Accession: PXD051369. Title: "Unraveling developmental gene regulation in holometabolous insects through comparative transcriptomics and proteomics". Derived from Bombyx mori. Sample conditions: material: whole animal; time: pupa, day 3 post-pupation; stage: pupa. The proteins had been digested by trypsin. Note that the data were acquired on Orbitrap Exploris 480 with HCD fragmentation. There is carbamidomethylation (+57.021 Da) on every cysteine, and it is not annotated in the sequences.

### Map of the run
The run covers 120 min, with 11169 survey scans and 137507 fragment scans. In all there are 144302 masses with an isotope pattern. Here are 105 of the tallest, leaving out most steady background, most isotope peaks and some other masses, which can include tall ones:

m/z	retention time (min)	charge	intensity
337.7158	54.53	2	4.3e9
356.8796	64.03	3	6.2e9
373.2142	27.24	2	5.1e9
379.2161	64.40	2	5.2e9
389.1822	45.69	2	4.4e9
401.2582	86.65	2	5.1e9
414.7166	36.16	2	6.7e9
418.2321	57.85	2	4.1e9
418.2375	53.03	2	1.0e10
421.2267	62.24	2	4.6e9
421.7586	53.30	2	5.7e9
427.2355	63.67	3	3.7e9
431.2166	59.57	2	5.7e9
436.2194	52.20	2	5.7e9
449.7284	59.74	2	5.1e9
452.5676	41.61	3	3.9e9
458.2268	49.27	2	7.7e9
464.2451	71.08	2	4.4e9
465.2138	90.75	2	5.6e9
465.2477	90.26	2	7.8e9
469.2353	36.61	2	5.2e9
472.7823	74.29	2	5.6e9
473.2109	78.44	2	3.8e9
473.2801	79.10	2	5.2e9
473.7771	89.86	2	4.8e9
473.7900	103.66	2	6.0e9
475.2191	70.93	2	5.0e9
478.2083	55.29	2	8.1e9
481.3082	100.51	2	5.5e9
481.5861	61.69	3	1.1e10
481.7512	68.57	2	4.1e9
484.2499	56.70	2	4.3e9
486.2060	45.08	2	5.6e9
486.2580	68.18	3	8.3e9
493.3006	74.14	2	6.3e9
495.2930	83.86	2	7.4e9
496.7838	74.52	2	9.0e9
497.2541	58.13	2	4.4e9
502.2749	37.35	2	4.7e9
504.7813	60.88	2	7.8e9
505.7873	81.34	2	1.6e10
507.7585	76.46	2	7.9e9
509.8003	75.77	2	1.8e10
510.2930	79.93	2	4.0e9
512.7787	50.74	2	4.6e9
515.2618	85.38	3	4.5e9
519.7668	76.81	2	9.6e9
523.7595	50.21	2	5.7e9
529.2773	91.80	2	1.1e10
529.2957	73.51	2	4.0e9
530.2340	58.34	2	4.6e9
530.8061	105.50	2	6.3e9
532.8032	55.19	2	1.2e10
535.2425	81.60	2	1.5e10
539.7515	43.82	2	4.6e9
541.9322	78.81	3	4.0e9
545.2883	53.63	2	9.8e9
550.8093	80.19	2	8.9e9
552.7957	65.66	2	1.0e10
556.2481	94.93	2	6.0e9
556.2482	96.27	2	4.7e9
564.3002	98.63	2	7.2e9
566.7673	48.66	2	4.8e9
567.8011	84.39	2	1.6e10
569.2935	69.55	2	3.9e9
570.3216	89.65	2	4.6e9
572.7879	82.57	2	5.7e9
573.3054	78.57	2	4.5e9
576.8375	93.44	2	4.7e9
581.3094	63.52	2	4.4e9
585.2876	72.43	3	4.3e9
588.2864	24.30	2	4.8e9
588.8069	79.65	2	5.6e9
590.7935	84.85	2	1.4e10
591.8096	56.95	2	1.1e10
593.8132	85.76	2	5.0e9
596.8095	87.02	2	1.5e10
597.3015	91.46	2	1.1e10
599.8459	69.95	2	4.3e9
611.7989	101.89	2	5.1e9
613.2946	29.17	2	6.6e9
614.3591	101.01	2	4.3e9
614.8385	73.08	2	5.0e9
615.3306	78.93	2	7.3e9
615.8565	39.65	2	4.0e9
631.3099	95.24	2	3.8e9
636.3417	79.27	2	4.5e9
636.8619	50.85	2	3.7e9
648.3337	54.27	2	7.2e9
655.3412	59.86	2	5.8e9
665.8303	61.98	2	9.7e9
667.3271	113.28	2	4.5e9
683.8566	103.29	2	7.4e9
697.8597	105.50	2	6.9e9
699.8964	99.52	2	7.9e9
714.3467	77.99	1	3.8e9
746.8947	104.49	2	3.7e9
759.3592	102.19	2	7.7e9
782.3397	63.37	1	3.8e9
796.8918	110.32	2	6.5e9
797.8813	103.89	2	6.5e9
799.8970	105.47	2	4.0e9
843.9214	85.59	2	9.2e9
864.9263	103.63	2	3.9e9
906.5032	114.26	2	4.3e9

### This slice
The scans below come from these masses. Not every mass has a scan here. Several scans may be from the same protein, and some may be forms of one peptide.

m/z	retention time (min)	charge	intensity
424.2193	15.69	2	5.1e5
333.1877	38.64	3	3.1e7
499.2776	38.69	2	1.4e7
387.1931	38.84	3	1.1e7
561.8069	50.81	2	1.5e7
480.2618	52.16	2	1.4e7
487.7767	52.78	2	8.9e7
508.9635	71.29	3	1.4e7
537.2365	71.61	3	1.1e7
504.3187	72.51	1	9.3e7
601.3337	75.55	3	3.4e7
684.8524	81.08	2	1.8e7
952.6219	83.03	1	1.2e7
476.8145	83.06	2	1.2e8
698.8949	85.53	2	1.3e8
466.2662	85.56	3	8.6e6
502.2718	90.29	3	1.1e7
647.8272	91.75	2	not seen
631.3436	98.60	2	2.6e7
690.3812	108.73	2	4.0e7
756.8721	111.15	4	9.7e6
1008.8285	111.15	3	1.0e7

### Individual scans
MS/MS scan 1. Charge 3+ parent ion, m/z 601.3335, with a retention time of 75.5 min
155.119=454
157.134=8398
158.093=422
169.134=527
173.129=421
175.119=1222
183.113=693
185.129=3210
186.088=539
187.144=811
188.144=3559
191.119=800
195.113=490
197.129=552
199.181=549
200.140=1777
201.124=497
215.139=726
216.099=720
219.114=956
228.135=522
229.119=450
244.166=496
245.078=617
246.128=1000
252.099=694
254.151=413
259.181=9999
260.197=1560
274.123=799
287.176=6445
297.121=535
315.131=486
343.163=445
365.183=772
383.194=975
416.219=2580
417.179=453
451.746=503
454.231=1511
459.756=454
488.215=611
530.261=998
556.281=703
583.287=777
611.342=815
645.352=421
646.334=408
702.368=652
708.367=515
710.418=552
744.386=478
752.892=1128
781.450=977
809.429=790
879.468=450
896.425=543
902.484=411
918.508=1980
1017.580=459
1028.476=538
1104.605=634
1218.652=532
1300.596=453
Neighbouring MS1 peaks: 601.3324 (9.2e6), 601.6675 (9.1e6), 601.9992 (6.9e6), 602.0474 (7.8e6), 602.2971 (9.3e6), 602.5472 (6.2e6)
Putative IDs:
  AILTNANSVHAVSTYLK (99%)
From: L-lactate dehydrogenase (LDH, A7LBQ0)
Ions assigned: 157.134 [a2] | 185.129 [b2] | 260.197 [y2] | 459.756 [y8²⁺] | 611.342 [y5] | 645.352 [y12²⁺] | 702.368 [y13²⁺] | 710.418 [y6] | 744.386 [y14-NH3²⁺] | 752.892 [y14²⁺] | 781.450 [y7] | 809.429 [y15²⁺] | 918.508 [y8] | 1017.580 [y9] | 1104.605 [y10] | 1218.652 [y11]

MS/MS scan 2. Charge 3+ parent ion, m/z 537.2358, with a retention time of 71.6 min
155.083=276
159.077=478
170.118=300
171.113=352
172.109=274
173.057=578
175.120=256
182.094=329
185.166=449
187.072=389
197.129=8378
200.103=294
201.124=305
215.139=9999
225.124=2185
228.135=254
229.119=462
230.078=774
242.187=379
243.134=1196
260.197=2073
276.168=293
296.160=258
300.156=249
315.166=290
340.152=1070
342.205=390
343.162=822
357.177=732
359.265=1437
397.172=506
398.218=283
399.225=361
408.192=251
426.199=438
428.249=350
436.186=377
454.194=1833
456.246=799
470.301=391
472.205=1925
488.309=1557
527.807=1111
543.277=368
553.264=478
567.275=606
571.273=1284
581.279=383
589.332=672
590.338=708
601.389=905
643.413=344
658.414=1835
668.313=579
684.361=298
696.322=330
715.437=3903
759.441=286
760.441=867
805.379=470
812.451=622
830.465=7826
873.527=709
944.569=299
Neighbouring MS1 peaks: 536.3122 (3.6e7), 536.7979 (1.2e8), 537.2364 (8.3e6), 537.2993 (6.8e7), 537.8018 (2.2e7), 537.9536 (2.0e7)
Putative IDs:
  GEMMDLQHGSAFMR (50%)
From: L-lactate dehydrogenase (LDH, A7LBQ0), if the peptide is right
Ions assigned: 159.077 [a2] | 175.120 [y1] | 187.072 [b2] | 581.279 [y10²⁺] | 668.313 [y6] | 805.379 [y7]

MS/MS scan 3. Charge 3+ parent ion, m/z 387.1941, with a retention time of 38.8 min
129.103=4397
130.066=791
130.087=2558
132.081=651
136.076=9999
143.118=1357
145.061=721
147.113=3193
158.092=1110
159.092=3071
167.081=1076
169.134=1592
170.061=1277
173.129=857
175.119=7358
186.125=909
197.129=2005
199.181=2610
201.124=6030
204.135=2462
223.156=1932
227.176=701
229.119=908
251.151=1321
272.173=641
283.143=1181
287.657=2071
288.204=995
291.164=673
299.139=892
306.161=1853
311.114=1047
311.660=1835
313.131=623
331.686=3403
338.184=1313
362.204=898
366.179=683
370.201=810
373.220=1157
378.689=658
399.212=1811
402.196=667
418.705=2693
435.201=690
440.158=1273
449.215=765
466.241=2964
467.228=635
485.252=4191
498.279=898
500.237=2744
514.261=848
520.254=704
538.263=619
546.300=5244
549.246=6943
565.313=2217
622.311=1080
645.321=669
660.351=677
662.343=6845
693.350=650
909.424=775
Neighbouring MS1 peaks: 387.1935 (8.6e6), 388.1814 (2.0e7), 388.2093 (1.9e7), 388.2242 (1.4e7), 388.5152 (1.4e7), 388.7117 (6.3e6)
Putative IDs:
  HIDTAHFYR (99%)
From: Aldo keto reductase 6 (akr6, A0A0H5AQ19)
Ions assigned: 136.076 [Imm-Y] | 158.092 [y1-NH3] | 175.119 [y1] | 223.156 [a2] | 251.151 [b2] | 311.660 [y4²⁺] | 338.184 [y2] | 366.179 [b3] | 449.215 [b4-H2O] | 467.228 [b4] | 485.252 [y3] | 520.254 [b5-H2O] | 538.263 [b5] | 622.311 [y4] | 693.350 [y5] | 909.424 [y7]

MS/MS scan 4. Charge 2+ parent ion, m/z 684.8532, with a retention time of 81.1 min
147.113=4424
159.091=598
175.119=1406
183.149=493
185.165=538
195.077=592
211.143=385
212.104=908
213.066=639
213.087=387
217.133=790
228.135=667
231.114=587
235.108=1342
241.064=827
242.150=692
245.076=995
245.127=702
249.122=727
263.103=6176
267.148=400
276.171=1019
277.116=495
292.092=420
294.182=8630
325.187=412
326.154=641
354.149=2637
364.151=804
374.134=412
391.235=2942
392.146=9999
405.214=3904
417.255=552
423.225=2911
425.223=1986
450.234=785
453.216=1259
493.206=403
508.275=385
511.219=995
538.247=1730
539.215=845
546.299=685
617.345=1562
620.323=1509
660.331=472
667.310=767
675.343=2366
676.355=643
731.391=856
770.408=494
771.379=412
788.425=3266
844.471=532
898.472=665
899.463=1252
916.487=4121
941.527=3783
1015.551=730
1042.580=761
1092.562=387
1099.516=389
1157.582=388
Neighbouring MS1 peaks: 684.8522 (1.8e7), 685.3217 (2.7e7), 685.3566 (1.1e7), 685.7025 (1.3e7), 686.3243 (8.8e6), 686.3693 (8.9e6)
Putative IDs:
  NPDTPLNPLTMR (90%)
From: Dedicator of cytokinesis protein 1 (A0A8R2GBB6)
Ions assigned: 175.119 [y1] | 195.077 [b2-NH3] | 212.104 [b2] | 617.345 [y5] | 731.391 [y6] | 844.471 [y7] | 941.527 [y8] | 1042.580 [y9]

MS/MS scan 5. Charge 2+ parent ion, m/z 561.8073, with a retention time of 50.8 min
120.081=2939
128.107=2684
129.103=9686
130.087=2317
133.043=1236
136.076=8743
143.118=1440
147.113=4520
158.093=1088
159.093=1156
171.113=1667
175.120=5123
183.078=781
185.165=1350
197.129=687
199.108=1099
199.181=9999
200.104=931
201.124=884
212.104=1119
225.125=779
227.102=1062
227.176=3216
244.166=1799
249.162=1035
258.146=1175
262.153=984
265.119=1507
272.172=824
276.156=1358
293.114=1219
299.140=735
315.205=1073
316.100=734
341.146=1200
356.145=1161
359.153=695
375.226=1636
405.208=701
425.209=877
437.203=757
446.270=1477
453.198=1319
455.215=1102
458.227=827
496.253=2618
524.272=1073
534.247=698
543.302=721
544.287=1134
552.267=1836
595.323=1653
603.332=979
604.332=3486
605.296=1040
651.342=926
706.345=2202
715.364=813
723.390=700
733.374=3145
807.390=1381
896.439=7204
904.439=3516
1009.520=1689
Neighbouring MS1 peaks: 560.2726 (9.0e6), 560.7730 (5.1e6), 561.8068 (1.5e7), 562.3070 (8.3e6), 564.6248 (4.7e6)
Putative IDs:
  ILYEGTAVEK (99%)
From: Cytochrome c oxidase assembly protein COX20, mitochondrial (A0A8R1TC21)
Ions assigned: 129.103 [y1-H2O] | 130.087 [y1-NH3] | 136.076 [Imm-Y] | 143.118 [int. AV-CO] | 147.113 [y1] | 171.113 [int. AV] | 199.181 [a2] | 227.176 [b2] | 258.146 [y2-H2O] | 265.119 [int. YE-CO] | 276.156 [y2] | 293.114 [int. YE] | 375.226 [y3] | 604.332 [y6] | 715.364 [y7-H2O] | 733.374 [y7] | 896.439 [y8] | 1009.520 [y9]

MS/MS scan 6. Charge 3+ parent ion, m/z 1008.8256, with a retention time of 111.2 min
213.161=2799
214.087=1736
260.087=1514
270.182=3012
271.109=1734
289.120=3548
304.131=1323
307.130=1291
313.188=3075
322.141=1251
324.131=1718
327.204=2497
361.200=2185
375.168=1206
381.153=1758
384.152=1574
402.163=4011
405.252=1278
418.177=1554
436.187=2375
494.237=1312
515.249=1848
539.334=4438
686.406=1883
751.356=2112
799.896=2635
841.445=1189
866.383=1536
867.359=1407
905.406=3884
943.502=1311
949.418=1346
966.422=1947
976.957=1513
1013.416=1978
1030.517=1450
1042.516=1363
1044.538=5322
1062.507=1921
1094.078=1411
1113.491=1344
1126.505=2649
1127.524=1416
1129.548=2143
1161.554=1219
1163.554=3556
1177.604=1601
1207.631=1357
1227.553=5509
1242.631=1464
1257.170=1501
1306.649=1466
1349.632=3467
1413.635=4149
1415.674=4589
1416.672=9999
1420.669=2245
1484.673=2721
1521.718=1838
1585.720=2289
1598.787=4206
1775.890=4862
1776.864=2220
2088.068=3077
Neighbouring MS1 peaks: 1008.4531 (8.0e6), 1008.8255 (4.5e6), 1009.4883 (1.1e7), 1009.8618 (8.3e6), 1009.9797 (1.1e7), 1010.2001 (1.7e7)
Putative IDs:
  GEHGIEDEVFLSLPCVLSHCGVSDVIR (90%)
From: L-lactate dehydrogenase (LDH, A7LBQ0)
Ions assigned: 324.131 [b3] | 381.153 [b4] | 494.237 [b5] | 799.896 [y14²⁺] | 867.359 [b8] | 966.422 [b9] | 1042.516 [y9] | 1113.491 [b10] | 1129.548 [y10] | 1242.631 [y11] | 1416.672 [b26-H2O²⁺] | 1598.787 [y14]
Probably co-isolated: VLGYTAWTLM[Oxidation]DNFEWR, charge 2, m/z 1009.48; its peaks: 213.161 [b2] | 270.182 [b3] | 361.200 [y2] | 751.356 [y5] | 866.383 [y6] | 1013.416 [y7] | 1126.505 [y8] | 1227.553 [y9] | 1413.635 [y10] | 1484.673 [y11] | 1585.720 [y12]

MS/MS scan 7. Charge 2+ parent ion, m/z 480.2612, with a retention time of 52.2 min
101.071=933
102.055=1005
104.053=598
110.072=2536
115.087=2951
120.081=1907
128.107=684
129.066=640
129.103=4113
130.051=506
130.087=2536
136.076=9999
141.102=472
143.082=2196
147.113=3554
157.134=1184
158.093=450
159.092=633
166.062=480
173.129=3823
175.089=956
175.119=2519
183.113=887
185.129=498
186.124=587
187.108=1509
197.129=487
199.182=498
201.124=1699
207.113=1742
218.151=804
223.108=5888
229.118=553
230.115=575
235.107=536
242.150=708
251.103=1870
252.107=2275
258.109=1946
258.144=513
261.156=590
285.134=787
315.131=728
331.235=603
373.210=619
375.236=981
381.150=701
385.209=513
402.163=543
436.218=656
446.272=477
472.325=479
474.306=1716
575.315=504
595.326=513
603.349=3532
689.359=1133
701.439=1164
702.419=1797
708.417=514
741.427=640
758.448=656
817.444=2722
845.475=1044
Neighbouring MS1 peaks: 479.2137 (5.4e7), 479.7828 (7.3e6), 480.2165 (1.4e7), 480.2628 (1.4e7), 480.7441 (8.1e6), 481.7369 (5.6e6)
Putative IDs:
  AADVEVSLR (99%)
From: Aldo keto reductase 6 (akr6, A0A0H5AQ19)
Ions assigned: 102.055 [Imm-E] | 115.087 [a2] | 143.082 [b2] | 158.093 [y1-NH3] | 175.119 [y1] | 230.115 [a3] | 258.109 [b3] | 375.236 [y3] | 474.306 [y4] | 603.349 [y5] | 702.419 [y6] | 817.444 [y7]

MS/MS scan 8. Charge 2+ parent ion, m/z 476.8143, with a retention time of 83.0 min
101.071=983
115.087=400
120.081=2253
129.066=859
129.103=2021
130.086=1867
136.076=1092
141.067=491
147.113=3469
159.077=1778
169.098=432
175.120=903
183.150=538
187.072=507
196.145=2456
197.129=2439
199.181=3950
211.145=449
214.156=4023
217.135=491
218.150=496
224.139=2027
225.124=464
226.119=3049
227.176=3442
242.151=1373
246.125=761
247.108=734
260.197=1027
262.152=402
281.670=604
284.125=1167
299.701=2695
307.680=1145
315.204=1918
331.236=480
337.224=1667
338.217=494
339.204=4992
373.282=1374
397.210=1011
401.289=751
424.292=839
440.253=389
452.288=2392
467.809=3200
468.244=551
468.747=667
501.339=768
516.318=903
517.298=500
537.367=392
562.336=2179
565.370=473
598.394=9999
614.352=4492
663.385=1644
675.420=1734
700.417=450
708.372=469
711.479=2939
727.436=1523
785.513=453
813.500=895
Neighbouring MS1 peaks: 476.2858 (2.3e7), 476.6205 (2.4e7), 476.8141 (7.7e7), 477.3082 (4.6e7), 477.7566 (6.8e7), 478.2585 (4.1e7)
Putative IDs:
  QIIPQLIK (99%)
From: L-lactate dehydrogenase (LDH, A7LBQ0)
Ions assigned: 101.071 [a1] | 129.103 [y1-H2O] | 130.086 [y1-NH3] | 147.113 [y1] | 183.150 [int. IP-CO] | 199.181 [int. II-CO] | 211.145 [int. IP] | 214.156 [a2] | 224.139 [b2-H2O] | 225.124 [b2-NH3] | 226.119 [int. PQ] | 227.176 [int. II] | 242.151 [b2] | 260.197 [y2] | 299.701 [y5²⁺] | 337.224 [b3-H2O] | 339.204 [int. IPQ] | 373.282 [y3] | 424.292 [a4] | 452.288 [b4] | 467.809 [prec-H2O²⁺] | 501.339 [y4] | 562.336 [b5-H2O] | 598.394 [y5] | 675.420 [b6-H2O] | 711.479 [y6]

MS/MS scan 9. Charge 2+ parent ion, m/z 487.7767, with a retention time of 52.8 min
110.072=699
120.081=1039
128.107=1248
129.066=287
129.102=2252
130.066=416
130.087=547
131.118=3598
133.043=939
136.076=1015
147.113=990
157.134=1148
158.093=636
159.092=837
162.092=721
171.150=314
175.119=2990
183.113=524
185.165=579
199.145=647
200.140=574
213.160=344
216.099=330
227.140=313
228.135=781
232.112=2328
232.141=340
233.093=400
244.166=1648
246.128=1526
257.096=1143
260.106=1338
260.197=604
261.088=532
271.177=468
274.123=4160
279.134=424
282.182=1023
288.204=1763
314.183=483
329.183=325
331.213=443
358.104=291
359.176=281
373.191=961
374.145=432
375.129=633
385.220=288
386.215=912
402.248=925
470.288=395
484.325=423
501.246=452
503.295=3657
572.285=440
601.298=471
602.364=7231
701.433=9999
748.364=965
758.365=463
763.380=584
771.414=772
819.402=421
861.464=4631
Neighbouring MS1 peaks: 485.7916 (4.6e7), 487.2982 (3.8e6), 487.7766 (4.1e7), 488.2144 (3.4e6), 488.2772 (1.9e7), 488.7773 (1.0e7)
Putative IDs:
  ICVVTAGVR (99%)
From: L-lactate dehydrogenase (LDH, A7LBQ0)
Ions assigned: 129.066 [int. AG] | 133.043 [Imm-C(cam)] | 158.093 [y1-NH3] | 171.150 [int. VV-CO] | 175.119 [y1] | 199.145 [int. VV] | 228.135 [int. AGV] | 232.112 [int. CV-CO] | 246.128 [a2] | 260.106 [int. CV] | 274.123 [b2] | 314.183 [y3-NH3] | 329.183 [int. VTAG] | 331.213 [y3] | 359.176 [int. CVV] | 373.191 [b3] | 385.220 [y4-NH3] | 402.248 [y4] | 503.295 [y5] | 602.364 [y6] | 701.433 [y7] | 861.464 [y8]

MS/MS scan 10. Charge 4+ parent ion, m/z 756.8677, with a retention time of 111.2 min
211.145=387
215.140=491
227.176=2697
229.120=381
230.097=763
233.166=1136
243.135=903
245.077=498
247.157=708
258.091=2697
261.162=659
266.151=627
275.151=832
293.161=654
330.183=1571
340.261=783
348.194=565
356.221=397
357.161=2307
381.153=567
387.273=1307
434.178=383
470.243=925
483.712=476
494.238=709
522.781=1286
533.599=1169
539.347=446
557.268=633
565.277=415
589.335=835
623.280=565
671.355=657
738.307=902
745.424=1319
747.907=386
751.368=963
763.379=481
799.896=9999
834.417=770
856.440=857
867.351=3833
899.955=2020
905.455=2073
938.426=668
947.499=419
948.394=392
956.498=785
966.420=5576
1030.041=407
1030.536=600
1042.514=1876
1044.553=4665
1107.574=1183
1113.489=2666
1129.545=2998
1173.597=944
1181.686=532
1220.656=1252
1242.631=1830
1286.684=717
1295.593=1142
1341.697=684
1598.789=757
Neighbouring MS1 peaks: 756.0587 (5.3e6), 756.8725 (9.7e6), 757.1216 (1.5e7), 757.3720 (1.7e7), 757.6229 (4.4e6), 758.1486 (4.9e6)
The same neutral mass as scan 6, in a different charge state and at about the same time. The peaks in common include that scan's b8, b9, b10, y9, y10, y11, y14 and y14²⁺.
Putative IDs:
  GEHGIEDEVFLSLPCVLSHCGVSDVIR (99%)
From: L-lactate dehydrogenase (LDH, A7LBQ0)
Ions assigned: 211.145 [int. LP] | 215.140 [int. IE-CO] | 229.120 [int. EV] | 230.097 [int. PC-CO] | 233.166 [int. FL-CO] | 243.135 [int. IE] | 245.077 [int. ED] | 258.091 [int. PC] | 261.162 [int. FL] | 330.183 [int. FLS-H2O] | 348.194 [int. FLS] | 357.161 [int. PCV] | 381.153 [b4] | 387.273 [y3] | 434.178 [b8²⁺] | 470.243 [int. LPCV] | 483.712 [b9²⁺] | 494.238 [b5] | 533.599 [y14³⁺] | 565.277 [y10²⁺] | 589.335 [y5] | 623.280 [b6] | 671.355 [y12²⁺] | 738.307 [b7] | 745.424 [y7] | 751.368 [y13²⁺] | 799.896 [y14²⁺] | 856.440 [y15²⁺] | 867.351 [b8] | 899.955 [y16²⁺] | 905.455 [y8] | 938.426 [a9] | 947.499 [y17-H2O²⁺] | 956.498 [y17²⁺] | 966.420 [b9] | 1042.514 [y9] | 1113.489 [b10] | 1129.545 [y10] | 1242.631 [y11] | 1295.593 [b12-H2O] | 1341.697 [y12] | 1598.789 [y14]

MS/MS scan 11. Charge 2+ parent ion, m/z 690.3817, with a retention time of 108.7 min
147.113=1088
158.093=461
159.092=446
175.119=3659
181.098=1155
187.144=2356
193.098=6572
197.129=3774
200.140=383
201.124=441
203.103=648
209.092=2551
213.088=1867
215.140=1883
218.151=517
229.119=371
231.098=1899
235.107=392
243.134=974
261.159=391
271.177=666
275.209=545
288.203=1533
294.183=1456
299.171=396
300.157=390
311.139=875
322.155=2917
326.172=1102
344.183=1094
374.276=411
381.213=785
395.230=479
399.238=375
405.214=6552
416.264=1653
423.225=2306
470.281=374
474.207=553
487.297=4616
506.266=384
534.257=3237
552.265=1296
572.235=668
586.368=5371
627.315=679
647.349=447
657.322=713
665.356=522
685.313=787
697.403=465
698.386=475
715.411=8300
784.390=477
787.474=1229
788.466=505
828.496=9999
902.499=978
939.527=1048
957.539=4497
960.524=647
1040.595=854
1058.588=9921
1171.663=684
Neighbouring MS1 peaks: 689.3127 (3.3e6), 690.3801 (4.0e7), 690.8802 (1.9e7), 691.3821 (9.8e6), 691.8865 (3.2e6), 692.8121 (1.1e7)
Putative IDs:
  [Gln->pyro-Glu]-QPLTELEVAQLR (99%)
From: L-lactate dehydrogenase (LDH, A7LBQ0)
Ions assigned: 158.093 [y1-NH3] | 175.119 [y1] | 181.098 [a2] | 187.144 [int. LT-CO] | 197.129 [int. LT-H2O] | 201.124 [int. EV-CO] | 203.103 [int. TE-CO] | 209.092 [b2] | 213.088 [int. TE-H2O] | 215.140 [int. LT] | 229.119 [int. EV] | 231.098 [int. TE] | 243.134 [int. EL] | 271.177 [y2-NH3] | 288.203 [y2] | 294.183 [a3] | 299.171 [int. VAQ] | 300.157 [int. EVA] | 326.172 [int. LTE-H2O] | 344.183 [int. LTE] | 395.230 [a4] | 399.238 [y3-NH3] | 405.214 [b4-H2O] | 416.264 [y3] | 423.225 [b4] | 487.297 [y4] | 534.257 [b5-H2O] | 552.265 [b5] | 586.368 [y5] | 665.356 [b6] | 697.403 [y6-H2O] | 698.386 [y6-NH3] | 715.411 [y6] | 828.496 [y7] | 939.527 [y8-H2O] | 957.539 [y8] | 1058.588 [y9] | 1171.663 [y10]

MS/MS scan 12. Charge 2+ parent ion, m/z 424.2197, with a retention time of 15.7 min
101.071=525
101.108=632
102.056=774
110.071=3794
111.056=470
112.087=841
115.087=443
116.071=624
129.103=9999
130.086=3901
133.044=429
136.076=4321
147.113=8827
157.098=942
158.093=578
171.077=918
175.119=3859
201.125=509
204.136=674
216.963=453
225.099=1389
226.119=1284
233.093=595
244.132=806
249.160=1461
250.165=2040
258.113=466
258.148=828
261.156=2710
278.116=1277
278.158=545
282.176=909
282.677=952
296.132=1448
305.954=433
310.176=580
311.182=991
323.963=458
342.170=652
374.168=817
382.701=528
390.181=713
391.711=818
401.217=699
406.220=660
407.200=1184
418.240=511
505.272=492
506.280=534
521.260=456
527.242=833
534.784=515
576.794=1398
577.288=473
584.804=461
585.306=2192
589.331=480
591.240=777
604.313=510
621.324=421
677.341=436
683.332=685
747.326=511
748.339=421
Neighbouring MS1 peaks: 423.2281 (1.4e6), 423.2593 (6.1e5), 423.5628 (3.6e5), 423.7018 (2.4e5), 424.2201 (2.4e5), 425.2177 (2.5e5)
Putative IDs: unassigned

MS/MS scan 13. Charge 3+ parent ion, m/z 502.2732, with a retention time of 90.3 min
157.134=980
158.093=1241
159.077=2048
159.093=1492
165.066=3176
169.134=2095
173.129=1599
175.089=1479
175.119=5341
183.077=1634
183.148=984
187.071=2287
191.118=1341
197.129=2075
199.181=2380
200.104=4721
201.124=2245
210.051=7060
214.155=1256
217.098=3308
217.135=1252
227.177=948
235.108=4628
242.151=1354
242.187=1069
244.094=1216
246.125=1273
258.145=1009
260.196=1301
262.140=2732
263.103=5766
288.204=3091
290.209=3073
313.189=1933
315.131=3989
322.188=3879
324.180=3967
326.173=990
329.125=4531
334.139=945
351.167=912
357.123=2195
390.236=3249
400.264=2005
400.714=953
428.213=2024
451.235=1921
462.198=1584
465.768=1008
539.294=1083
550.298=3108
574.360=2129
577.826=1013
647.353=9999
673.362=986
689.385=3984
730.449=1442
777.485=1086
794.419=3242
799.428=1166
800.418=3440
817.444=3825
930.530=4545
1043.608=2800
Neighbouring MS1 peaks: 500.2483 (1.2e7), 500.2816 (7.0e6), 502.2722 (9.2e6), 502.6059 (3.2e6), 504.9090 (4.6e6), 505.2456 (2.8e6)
Putative IDs:
  FDAQLLQDALKDK (99%)
From: Cytochrome c oxidase assembly protein COX20, mitochondrial (A0A8R1TC21)
Ions assigned: 235.108 [a2] | 262.140 [y2] | 263.103 [b2] | 313.189 [int. AQL] | 315.131 [int. DAQ] | 334.139 [b3] | 390.236 [y3] | 400.714 [y7-NH3²⁺] | 428.213 [int. DAQL] | 462.198 [b4] | 465.768 [y8²⁺] | 574.360 [y5] | 577.826 [y10-NH3²⁺] | 689.385 [y6] | 799.428 [y7-H2O] | 800.418 [y7-NH3] | 817.444 [y7] | 930.530 [y8] | 1043.608 [y9]

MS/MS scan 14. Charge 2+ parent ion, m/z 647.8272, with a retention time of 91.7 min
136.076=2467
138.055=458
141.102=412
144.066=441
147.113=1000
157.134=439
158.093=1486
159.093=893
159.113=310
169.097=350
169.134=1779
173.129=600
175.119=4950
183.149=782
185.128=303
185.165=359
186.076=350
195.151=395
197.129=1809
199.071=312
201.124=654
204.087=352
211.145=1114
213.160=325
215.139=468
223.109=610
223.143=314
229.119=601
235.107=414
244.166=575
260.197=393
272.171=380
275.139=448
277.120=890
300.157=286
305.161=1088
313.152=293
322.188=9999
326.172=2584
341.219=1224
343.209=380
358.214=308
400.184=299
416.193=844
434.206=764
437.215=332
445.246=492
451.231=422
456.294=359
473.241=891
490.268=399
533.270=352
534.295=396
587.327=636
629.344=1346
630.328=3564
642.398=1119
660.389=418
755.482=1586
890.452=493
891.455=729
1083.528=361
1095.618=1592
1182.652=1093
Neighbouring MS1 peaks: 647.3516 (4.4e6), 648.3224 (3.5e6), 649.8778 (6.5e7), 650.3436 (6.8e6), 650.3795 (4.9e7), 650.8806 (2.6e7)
Putative IDs: no confident match

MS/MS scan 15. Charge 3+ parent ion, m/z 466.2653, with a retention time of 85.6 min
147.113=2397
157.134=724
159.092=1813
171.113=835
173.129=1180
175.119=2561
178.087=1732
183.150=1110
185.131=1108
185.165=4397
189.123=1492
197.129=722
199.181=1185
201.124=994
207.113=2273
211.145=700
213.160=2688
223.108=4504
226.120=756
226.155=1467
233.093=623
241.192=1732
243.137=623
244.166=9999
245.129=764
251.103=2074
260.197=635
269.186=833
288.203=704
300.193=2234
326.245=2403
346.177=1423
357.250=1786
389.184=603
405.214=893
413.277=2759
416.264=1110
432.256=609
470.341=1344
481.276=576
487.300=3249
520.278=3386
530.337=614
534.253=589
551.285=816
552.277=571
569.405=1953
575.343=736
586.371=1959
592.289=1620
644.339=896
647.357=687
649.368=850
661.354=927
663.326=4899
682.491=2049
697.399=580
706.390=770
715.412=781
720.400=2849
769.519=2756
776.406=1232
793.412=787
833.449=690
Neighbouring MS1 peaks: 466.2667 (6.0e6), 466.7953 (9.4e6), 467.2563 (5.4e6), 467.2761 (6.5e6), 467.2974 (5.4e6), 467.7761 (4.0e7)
Relative to scan 11, this peptide measures about 17.03 Da heavier. The peaks in common include scan 11's y1, y2, y3, y4, y5 and y6. Shifted by that mass: that scan's b2 to 226.120.
Putative IDs:
  QPLTELEVAQLR (90%)
From: L-lactate dehydrogenase (LDH, A7LBQ0)
Ions assigned: 175.119 [y1] | 226.120 [b2] | 288.203 [y2] | 416.264 [y3] | 487.300 [y4] | 551.285 [b5-H2O] | 586.371 [y5] | 697.399 [y6-H2O] | 715.412 [y6] | 793.412 [b7-H2O]
Probably co-isolated: YSLVIIPK, charge 2, m/z 466.79; its peaks: 147.113 [y1] | 244.166 [y2] | 251.103 [b2] | 357.250 [y3] | 569.405 [y5] | 682.491 [y6] | 769.519 [y7]

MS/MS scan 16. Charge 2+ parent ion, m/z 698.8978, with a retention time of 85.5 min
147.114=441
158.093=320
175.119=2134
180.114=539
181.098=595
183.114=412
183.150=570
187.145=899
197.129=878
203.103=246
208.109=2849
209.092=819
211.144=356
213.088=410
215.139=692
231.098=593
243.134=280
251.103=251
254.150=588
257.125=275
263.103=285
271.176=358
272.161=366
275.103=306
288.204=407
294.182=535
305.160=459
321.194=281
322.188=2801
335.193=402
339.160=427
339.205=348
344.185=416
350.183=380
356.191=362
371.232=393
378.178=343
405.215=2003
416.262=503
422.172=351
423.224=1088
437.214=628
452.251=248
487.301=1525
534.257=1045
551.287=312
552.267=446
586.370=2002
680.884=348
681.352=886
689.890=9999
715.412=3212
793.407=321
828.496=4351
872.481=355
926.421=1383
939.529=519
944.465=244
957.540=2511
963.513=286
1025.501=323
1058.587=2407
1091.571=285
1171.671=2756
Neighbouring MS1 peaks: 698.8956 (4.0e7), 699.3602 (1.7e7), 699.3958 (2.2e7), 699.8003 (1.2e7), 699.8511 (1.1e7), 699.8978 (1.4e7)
Same neutral mass as scan 15, at another charge and at about the same time. Shared peaks include scan 15's y1, y2, y3, y4, y5 and y6.
Putative IDs:
  QPLTELEVAQLR (99%)
From: L-lactate dehydrogenase (LDH, A7LBQ0)
Ions assigned: 158.093 [y1-NH3] | 175.119 [y1] | 183.150 [int. PL-CO] | 187.145 [int. LT-CO] | 197.129 [int. LT-H2O] | 203.103 [int. TE-CO] | 208.109 [b2-H2O] | 209.092 [b2-NH3] | 211.144 [int. PL] | 213.088 [int. TE-H2O] | 215.139 [int. LT] | 231.098 [int. TE] | 243.134 [int. EL] | 271.176 [y2-NH3] | 288.204 [y2] | 321.194 [b3-H2O] | 339.205 [b3] | 344.185 [int. LTE] | 416.262 [y3] | 423.224 [b4-NH3] | 487.301 [y4] | 551.287 [b5-H2O] | 552.267 [b5-NH3] | 586.370 [y5] | 689.890 [prec-H2O²⁺] | 715.412 [y6] | 793.407 [b7-H2O] | 828.496 [y7] | 939.529 [y8-H2O] | 957.540 [y8] | 963.513 [b9-H2O] | 1058.587 [y9] | 1091.571 [b10-H2O] | 1171.671 [y10]

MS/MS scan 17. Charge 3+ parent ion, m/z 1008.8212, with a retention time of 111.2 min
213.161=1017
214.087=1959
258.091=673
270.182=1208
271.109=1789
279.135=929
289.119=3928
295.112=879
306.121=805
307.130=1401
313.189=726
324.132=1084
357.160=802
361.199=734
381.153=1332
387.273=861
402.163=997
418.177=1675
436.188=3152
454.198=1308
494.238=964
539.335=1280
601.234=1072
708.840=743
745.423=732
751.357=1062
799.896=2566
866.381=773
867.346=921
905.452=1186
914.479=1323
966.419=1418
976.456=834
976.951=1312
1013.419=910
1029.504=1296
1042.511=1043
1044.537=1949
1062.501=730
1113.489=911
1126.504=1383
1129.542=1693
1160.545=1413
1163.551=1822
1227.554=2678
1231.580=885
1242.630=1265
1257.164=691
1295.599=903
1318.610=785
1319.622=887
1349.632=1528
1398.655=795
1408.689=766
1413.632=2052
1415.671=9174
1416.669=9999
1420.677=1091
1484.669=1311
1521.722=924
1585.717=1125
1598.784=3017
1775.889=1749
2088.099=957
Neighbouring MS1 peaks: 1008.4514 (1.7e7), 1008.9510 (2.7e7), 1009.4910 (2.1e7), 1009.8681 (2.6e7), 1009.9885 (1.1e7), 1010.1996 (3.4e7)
Same neutral mass as scan 10, in a different charge state and at about the same time. Shared peaks include scan 10's y3, y7, y8, y9, y10, y11, y14 and y14²⁺.
Putative IDs:
  GEHGIEDEVFLSLPCVLSHCGVSDVIR (99%)
From: L-lactate dehydrogenase (LDH, A7LBQ0)
Ions assigned: 306.121 [b3-H2O] | 324.132 [b3] | 357.160 [int. PCV] | 381.153 [b4] | 387.273 [y3] | 494.238 [b5] | 745.423 [y7] | 799.896 [y14²⁺] | 867.346 [b8] | 905.452 [y8] | 966.419 [b9] | 1042.511 [y9] | 1113.489 [b10] | 1129.542 [y10] | 1242.630 [y11] | 1295.599 [b12-H2O] | 1408.689 [b13-H2O] | 1416.669 [b26-H2O²⁺] | 1598.784 [y14]
Probably co-isolated: VLGYTAWTLM[Oxidation]DNFEWR, charge 2, m/z 1009.48; its peaks: 213.161 [b2] | 270.182 [b3] | 361.199 [y2] | 751.357 [y5] | 866.381 [y6] | 1013.419 [y7] | 1126.504 [y8] | 1227.554 [y9] | 1413.632 [y10] | 1484.669 [y11] | 1585.717 [y12]

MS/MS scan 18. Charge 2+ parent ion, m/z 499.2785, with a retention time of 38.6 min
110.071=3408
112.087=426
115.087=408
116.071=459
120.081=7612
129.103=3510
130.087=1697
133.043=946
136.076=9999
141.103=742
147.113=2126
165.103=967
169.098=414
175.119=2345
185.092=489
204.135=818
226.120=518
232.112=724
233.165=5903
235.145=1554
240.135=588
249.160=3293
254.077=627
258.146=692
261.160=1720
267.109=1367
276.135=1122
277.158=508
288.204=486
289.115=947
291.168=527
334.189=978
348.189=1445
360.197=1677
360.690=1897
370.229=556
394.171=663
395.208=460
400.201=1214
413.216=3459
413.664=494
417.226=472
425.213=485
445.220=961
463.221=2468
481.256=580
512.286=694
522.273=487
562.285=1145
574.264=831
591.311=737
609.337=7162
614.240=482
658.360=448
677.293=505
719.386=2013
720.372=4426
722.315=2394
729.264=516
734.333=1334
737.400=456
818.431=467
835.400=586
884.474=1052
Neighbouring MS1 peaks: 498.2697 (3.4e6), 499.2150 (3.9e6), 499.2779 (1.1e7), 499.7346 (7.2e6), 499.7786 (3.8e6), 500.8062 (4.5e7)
Putative IDs:
  LFQPVHEK (99%)
From: L-lactate dehydrogenase (LDH, A7LBQ0)
Ions assigned: 110.071 [Imm-H] | 120.081 [Imm-F] | 129.103 [y1-H2O] | 130.087 [y1-NH3] | 147.113 [y1] | 226.120 [int. QP] | 233.165 [a2] | 258.146 [y2-H2O] | 261.160 [b2] | 267.109 [int. HE] | 276.135 [int. FQ] | 334.189 [int. PVH] | 360.197 [y6-H2O²⁺] | 360.690 [y6-NH3²⁺] | 395.208 [y3-H2O] | 413.216 [y3] | 417.226 [b7-H2O²⁺] | 512.286 [y4] | 609.337 [y5] | 719.386 [y6-H2O] | 720.372 [y6-NH3] | 737.400 [y6] | 884.474 [y7]

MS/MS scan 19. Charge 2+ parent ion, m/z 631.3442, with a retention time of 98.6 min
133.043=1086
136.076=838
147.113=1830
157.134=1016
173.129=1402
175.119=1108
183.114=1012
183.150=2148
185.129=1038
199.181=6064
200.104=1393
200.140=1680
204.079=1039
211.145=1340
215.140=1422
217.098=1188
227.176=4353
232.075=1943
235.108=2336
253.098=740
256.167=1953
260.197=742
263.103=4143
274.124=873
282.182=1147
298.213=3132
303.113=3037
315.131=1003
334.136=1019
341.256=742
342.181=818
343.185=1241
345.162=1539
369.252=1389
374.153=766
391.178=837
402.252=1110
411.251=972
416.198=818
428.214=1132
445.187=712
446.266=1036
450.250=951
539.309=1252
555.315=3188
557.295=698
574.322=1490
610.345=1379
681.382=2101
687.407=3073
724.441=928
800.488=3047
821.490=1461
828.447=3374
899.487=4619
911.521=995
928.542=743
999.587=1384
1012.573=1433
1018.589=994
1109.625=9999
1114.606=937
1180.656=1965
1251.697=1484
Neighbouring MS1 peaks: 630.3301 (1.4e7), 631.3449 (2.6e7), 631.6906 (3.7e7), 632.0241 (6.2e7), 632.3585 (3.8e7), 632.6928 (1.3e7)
Against scan 13, this peptide measures about 243.12 Da lighter. Recurring here: that scan's b2 and b3. Moved by the same mass: that scan's y3 to 147.113 (y1 here), y6 to 446.266 (y4 here), y7 to 574.322 (y5 here), y8 to 687.407 (y6 here), y9 to 800.488 (y7 here).
Putative IDs:
  FDAQLLQDALK (99%)
From: Cytochrome c oxidase assembly protein COX20, mitochondrial (A0A8R1TC21)
Ions assigned: 147.113 [y1] | 235.108 [a2] | 260.197 [y2] | 263.103 [b2] | 315.131 [int. DAQ] | 334.136 [b3] | 428.214 [int. DAQL] | 446.266 [y4] | 557.295 [y5-NH3] | 574.322 [y5] | 687.407 [y6] | 800.488 [y7] | 911.521 [y8-NH3] | 928.542 [y8] | 999.587 [y9] | 1114.606 [y10]

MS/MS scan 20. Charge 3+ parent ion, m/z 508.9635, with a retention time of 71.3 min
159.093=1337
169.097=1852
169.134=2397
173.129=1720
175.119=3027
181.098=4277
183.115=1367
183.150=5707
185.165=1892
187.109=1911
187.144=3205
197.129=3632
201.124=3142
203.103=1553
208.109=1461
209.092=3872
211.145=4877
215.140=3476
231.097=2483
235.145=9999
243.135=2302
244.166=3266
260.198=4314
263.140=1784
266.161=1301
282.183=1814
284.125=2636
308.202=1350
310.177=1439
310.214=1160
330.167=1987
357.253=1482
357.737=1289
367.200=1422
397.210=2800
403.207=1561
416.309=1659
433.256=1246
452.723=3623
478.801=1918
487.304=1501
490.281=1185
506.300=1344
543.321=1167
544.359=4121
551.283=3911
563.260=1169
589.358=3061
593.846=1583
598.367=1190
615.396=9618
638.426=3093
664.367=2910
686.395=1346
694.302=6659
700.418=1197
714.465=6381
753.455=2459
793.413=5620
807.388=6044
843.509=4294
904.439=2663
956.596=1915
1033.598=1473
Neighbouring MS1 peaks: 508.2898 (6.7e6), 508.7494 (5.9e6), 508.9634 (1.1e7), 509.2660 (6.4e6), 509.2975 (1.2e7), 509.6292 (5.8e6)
Compared with scan 16, this peptide measures about 128.09 Da heavier. Moved by the same mass: that scan's y3 to 544.359 (y4 here), y4 to 615.396 (y5 here), y5 to 714.465 (y6 here), y6 to 843.509 (y7 here), y7 to 956.596 (y8 here).
Putative IDs:
  QPLTELEVAQLRK (99%)
From: L-lactate dehydrogenase (LDH, A7LBQ0)
Ions assigned: 208.109 [b2-H2O] | 209.092 [b2-NH3] | 308.202 [y5²⁺] | 357.737 [y6²⁺] | 478.801 [y8²⁺] | 543.321 [y9²⁺] | 544.359 [y4] | 551.283 [b5-H2O] | 593.846 [y10²⁺] | 598.367 [y5-NH3] | 615.396 [y5] | 664.367 [b6-H2O] | 714.465 [y6] | 793.413 [b7-H2O] | 843.509 [y7] | 956.596 [y8]

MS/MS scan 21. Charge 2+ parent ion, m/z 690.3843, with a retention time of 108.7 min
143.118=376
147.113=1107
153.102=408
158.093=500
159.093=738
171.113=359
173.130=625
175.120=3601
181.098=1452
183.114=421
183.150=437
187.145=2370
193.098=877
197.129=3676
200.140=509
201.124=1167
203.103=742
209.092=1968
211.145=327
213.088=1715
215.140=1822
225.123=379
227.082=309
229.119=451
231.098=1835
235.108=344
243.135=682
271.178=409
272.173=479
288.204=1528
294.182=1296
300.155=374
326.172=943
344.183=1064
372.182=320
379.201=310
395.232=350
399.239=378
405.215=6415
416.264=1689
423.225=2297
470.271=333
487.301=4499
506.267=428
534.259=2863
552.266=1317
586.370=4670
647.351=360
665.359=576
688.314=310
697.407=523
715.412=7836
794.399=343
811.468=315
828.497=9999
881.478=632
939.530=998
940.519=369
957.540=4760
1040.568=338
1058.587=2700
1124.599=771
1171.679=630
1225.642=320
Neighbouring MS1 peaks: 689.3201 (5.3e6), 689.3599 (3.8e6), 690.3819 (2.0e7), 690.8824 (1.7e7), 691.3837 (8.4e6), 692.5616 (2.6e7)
Same precursor as scan 11 and at about the same time. The peaks in common include scan 11's y3, y4, y5, y6, y7, y8, y9 and y10.
Putative IDs:
  [Gln->pyro-Glu]-QPLTELEVAQLR (99%)
From: L-lactate dehydrogenase (LDH, A7LBQ0)
Ions assigned: 143.118 [int. VA-CO] | 158.093 [y1-NH3] | 171.113 [int. VA] | 175.120 [y1] | 181.098 [a2] | 183.150 [int. PL-CO] | 187.145 [int. LT-CO] | 197.129 [int. LT-H2O] | 201.124 [int. EV-CO] | 203.103 [int. TE-CO] | 209.092 [b2] | 211.145 [int. PL] | 213.088 [int. TE-H2O] | 215.140 [int. LT] | 225.123 [int. EL-H2O] | 229.119 [int. EV] | 231.098 [int. TE] | 243.135 [int. EL] | 271.178 [y2-NH3] | 288.204 [y2] | 294.182 [a3] | 300.155 [int. EVA] | 326.172 [int. LTE-H2O] | 344.183 [int. LTE] | 395.232 [a4] | 399.239 [y3-NH3] | 405.215 [b4-H2O] | 416.264 [y3] | 423.225 [b4] | 470.271 [y4-NH3] | 487.301 [y4] | 534.259 [b5-H2O] | 552.266 [b5] | 586.370 [y5] | 665.359 [b6] | 697.407 [y6-H2O] | 715.412 [y6] | 794.399 [b7] | 811.468 [y7-NH3] | 828.497 [y7] | 939.530 [y8-H2O] | 940.519 [y8-NH3] | 957.540 [y8] | 1040.568 [y9-H2O] | 1058.587 [y9] | 1171.679 [y10]

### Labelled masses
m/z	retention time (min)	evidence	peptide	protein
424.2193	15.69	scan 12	unlabelled	-
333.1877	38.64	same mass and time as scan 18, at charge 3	LFQPVHEK	LDH
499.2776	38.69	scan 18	LFQPVHEK	LDH
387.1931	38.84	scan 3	HIDTAHFYR	akr6
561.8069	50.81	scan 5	ILYEGTAVEK	Cytochrome c oxidase assembly protein COX20, mitochondrial (A0A8R1TC21)
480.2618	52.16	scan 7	AADVEVSLR	akr6
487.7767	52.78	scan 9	ICVVTAGVR	LDH
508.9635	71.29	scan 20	QPLTELEVAQLRK	LDH
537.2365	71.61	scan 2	GEMMDLQHGSAFMR (uncertain)	LDH, if the peptide is right
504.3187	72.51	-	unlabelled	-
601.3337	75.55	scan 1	AILTNANSVHAVSTYLK	LDH
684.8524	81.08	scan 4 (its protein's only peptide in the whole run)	NPDTPLNPLTMR	Dedicator of cytokinesis protein 1 (A0A8R2GBB6) (rests on one peptide)
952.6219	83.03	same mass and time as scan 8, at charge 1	QIIPQLIK	LDH
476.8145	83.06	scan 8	QIIPQLIK	LDH
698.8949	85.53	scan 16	QPLTELEVAQLR	LDH
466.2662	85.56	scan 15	QPLTELEVAQLR	LDH
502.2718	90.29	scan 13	FDAQLLQDALKDK	Cytochrome c oxidase assembly protein COX20, mitochondrial (A0A8R1TC21)
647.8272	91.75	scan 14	unlabelled	-
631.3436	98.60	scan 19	FDAQLLQDALK	Cytochrome c oxidase assembly protein COX20, mitochondrial (A0A8R1TC21)
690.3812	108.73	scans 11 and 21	[Gln->pyro-Glu]-QPLTELEVAQLR	LDH
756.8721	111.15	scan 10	GEHGIEDEVFLSLPCVLSHCGVSDVIR	LDH
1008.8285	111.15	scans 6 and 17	GEHGIEDEVFLSLPCVLSHCGVSDVIR	LDH

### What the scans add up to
- Scans 1, 6, 8, 9, 10, 11, 15, 16, 17, 18, 20 and 21: 7 peptides of L-lactate dehydrogenase (LDH, A7LBQ0). These scans cover residues 7-14, 90-98, 118-125 and 261-317 of its 331 residues. Scan 2 may belong here too.
- Scans 3 and 7: 2 peptides of Aldo keto reductase 6 (akr6, A0A0H5AQ19). These scans cover residues 68-76 and 112-120 of its 353 residues.
- Scans 5, 13 and 19: 3 peptides of Cytochrome c oxidase assembly protein COX20, mitochondrial (A0A8R1TC21). These scans cover residues 88-110 of its 121 residues.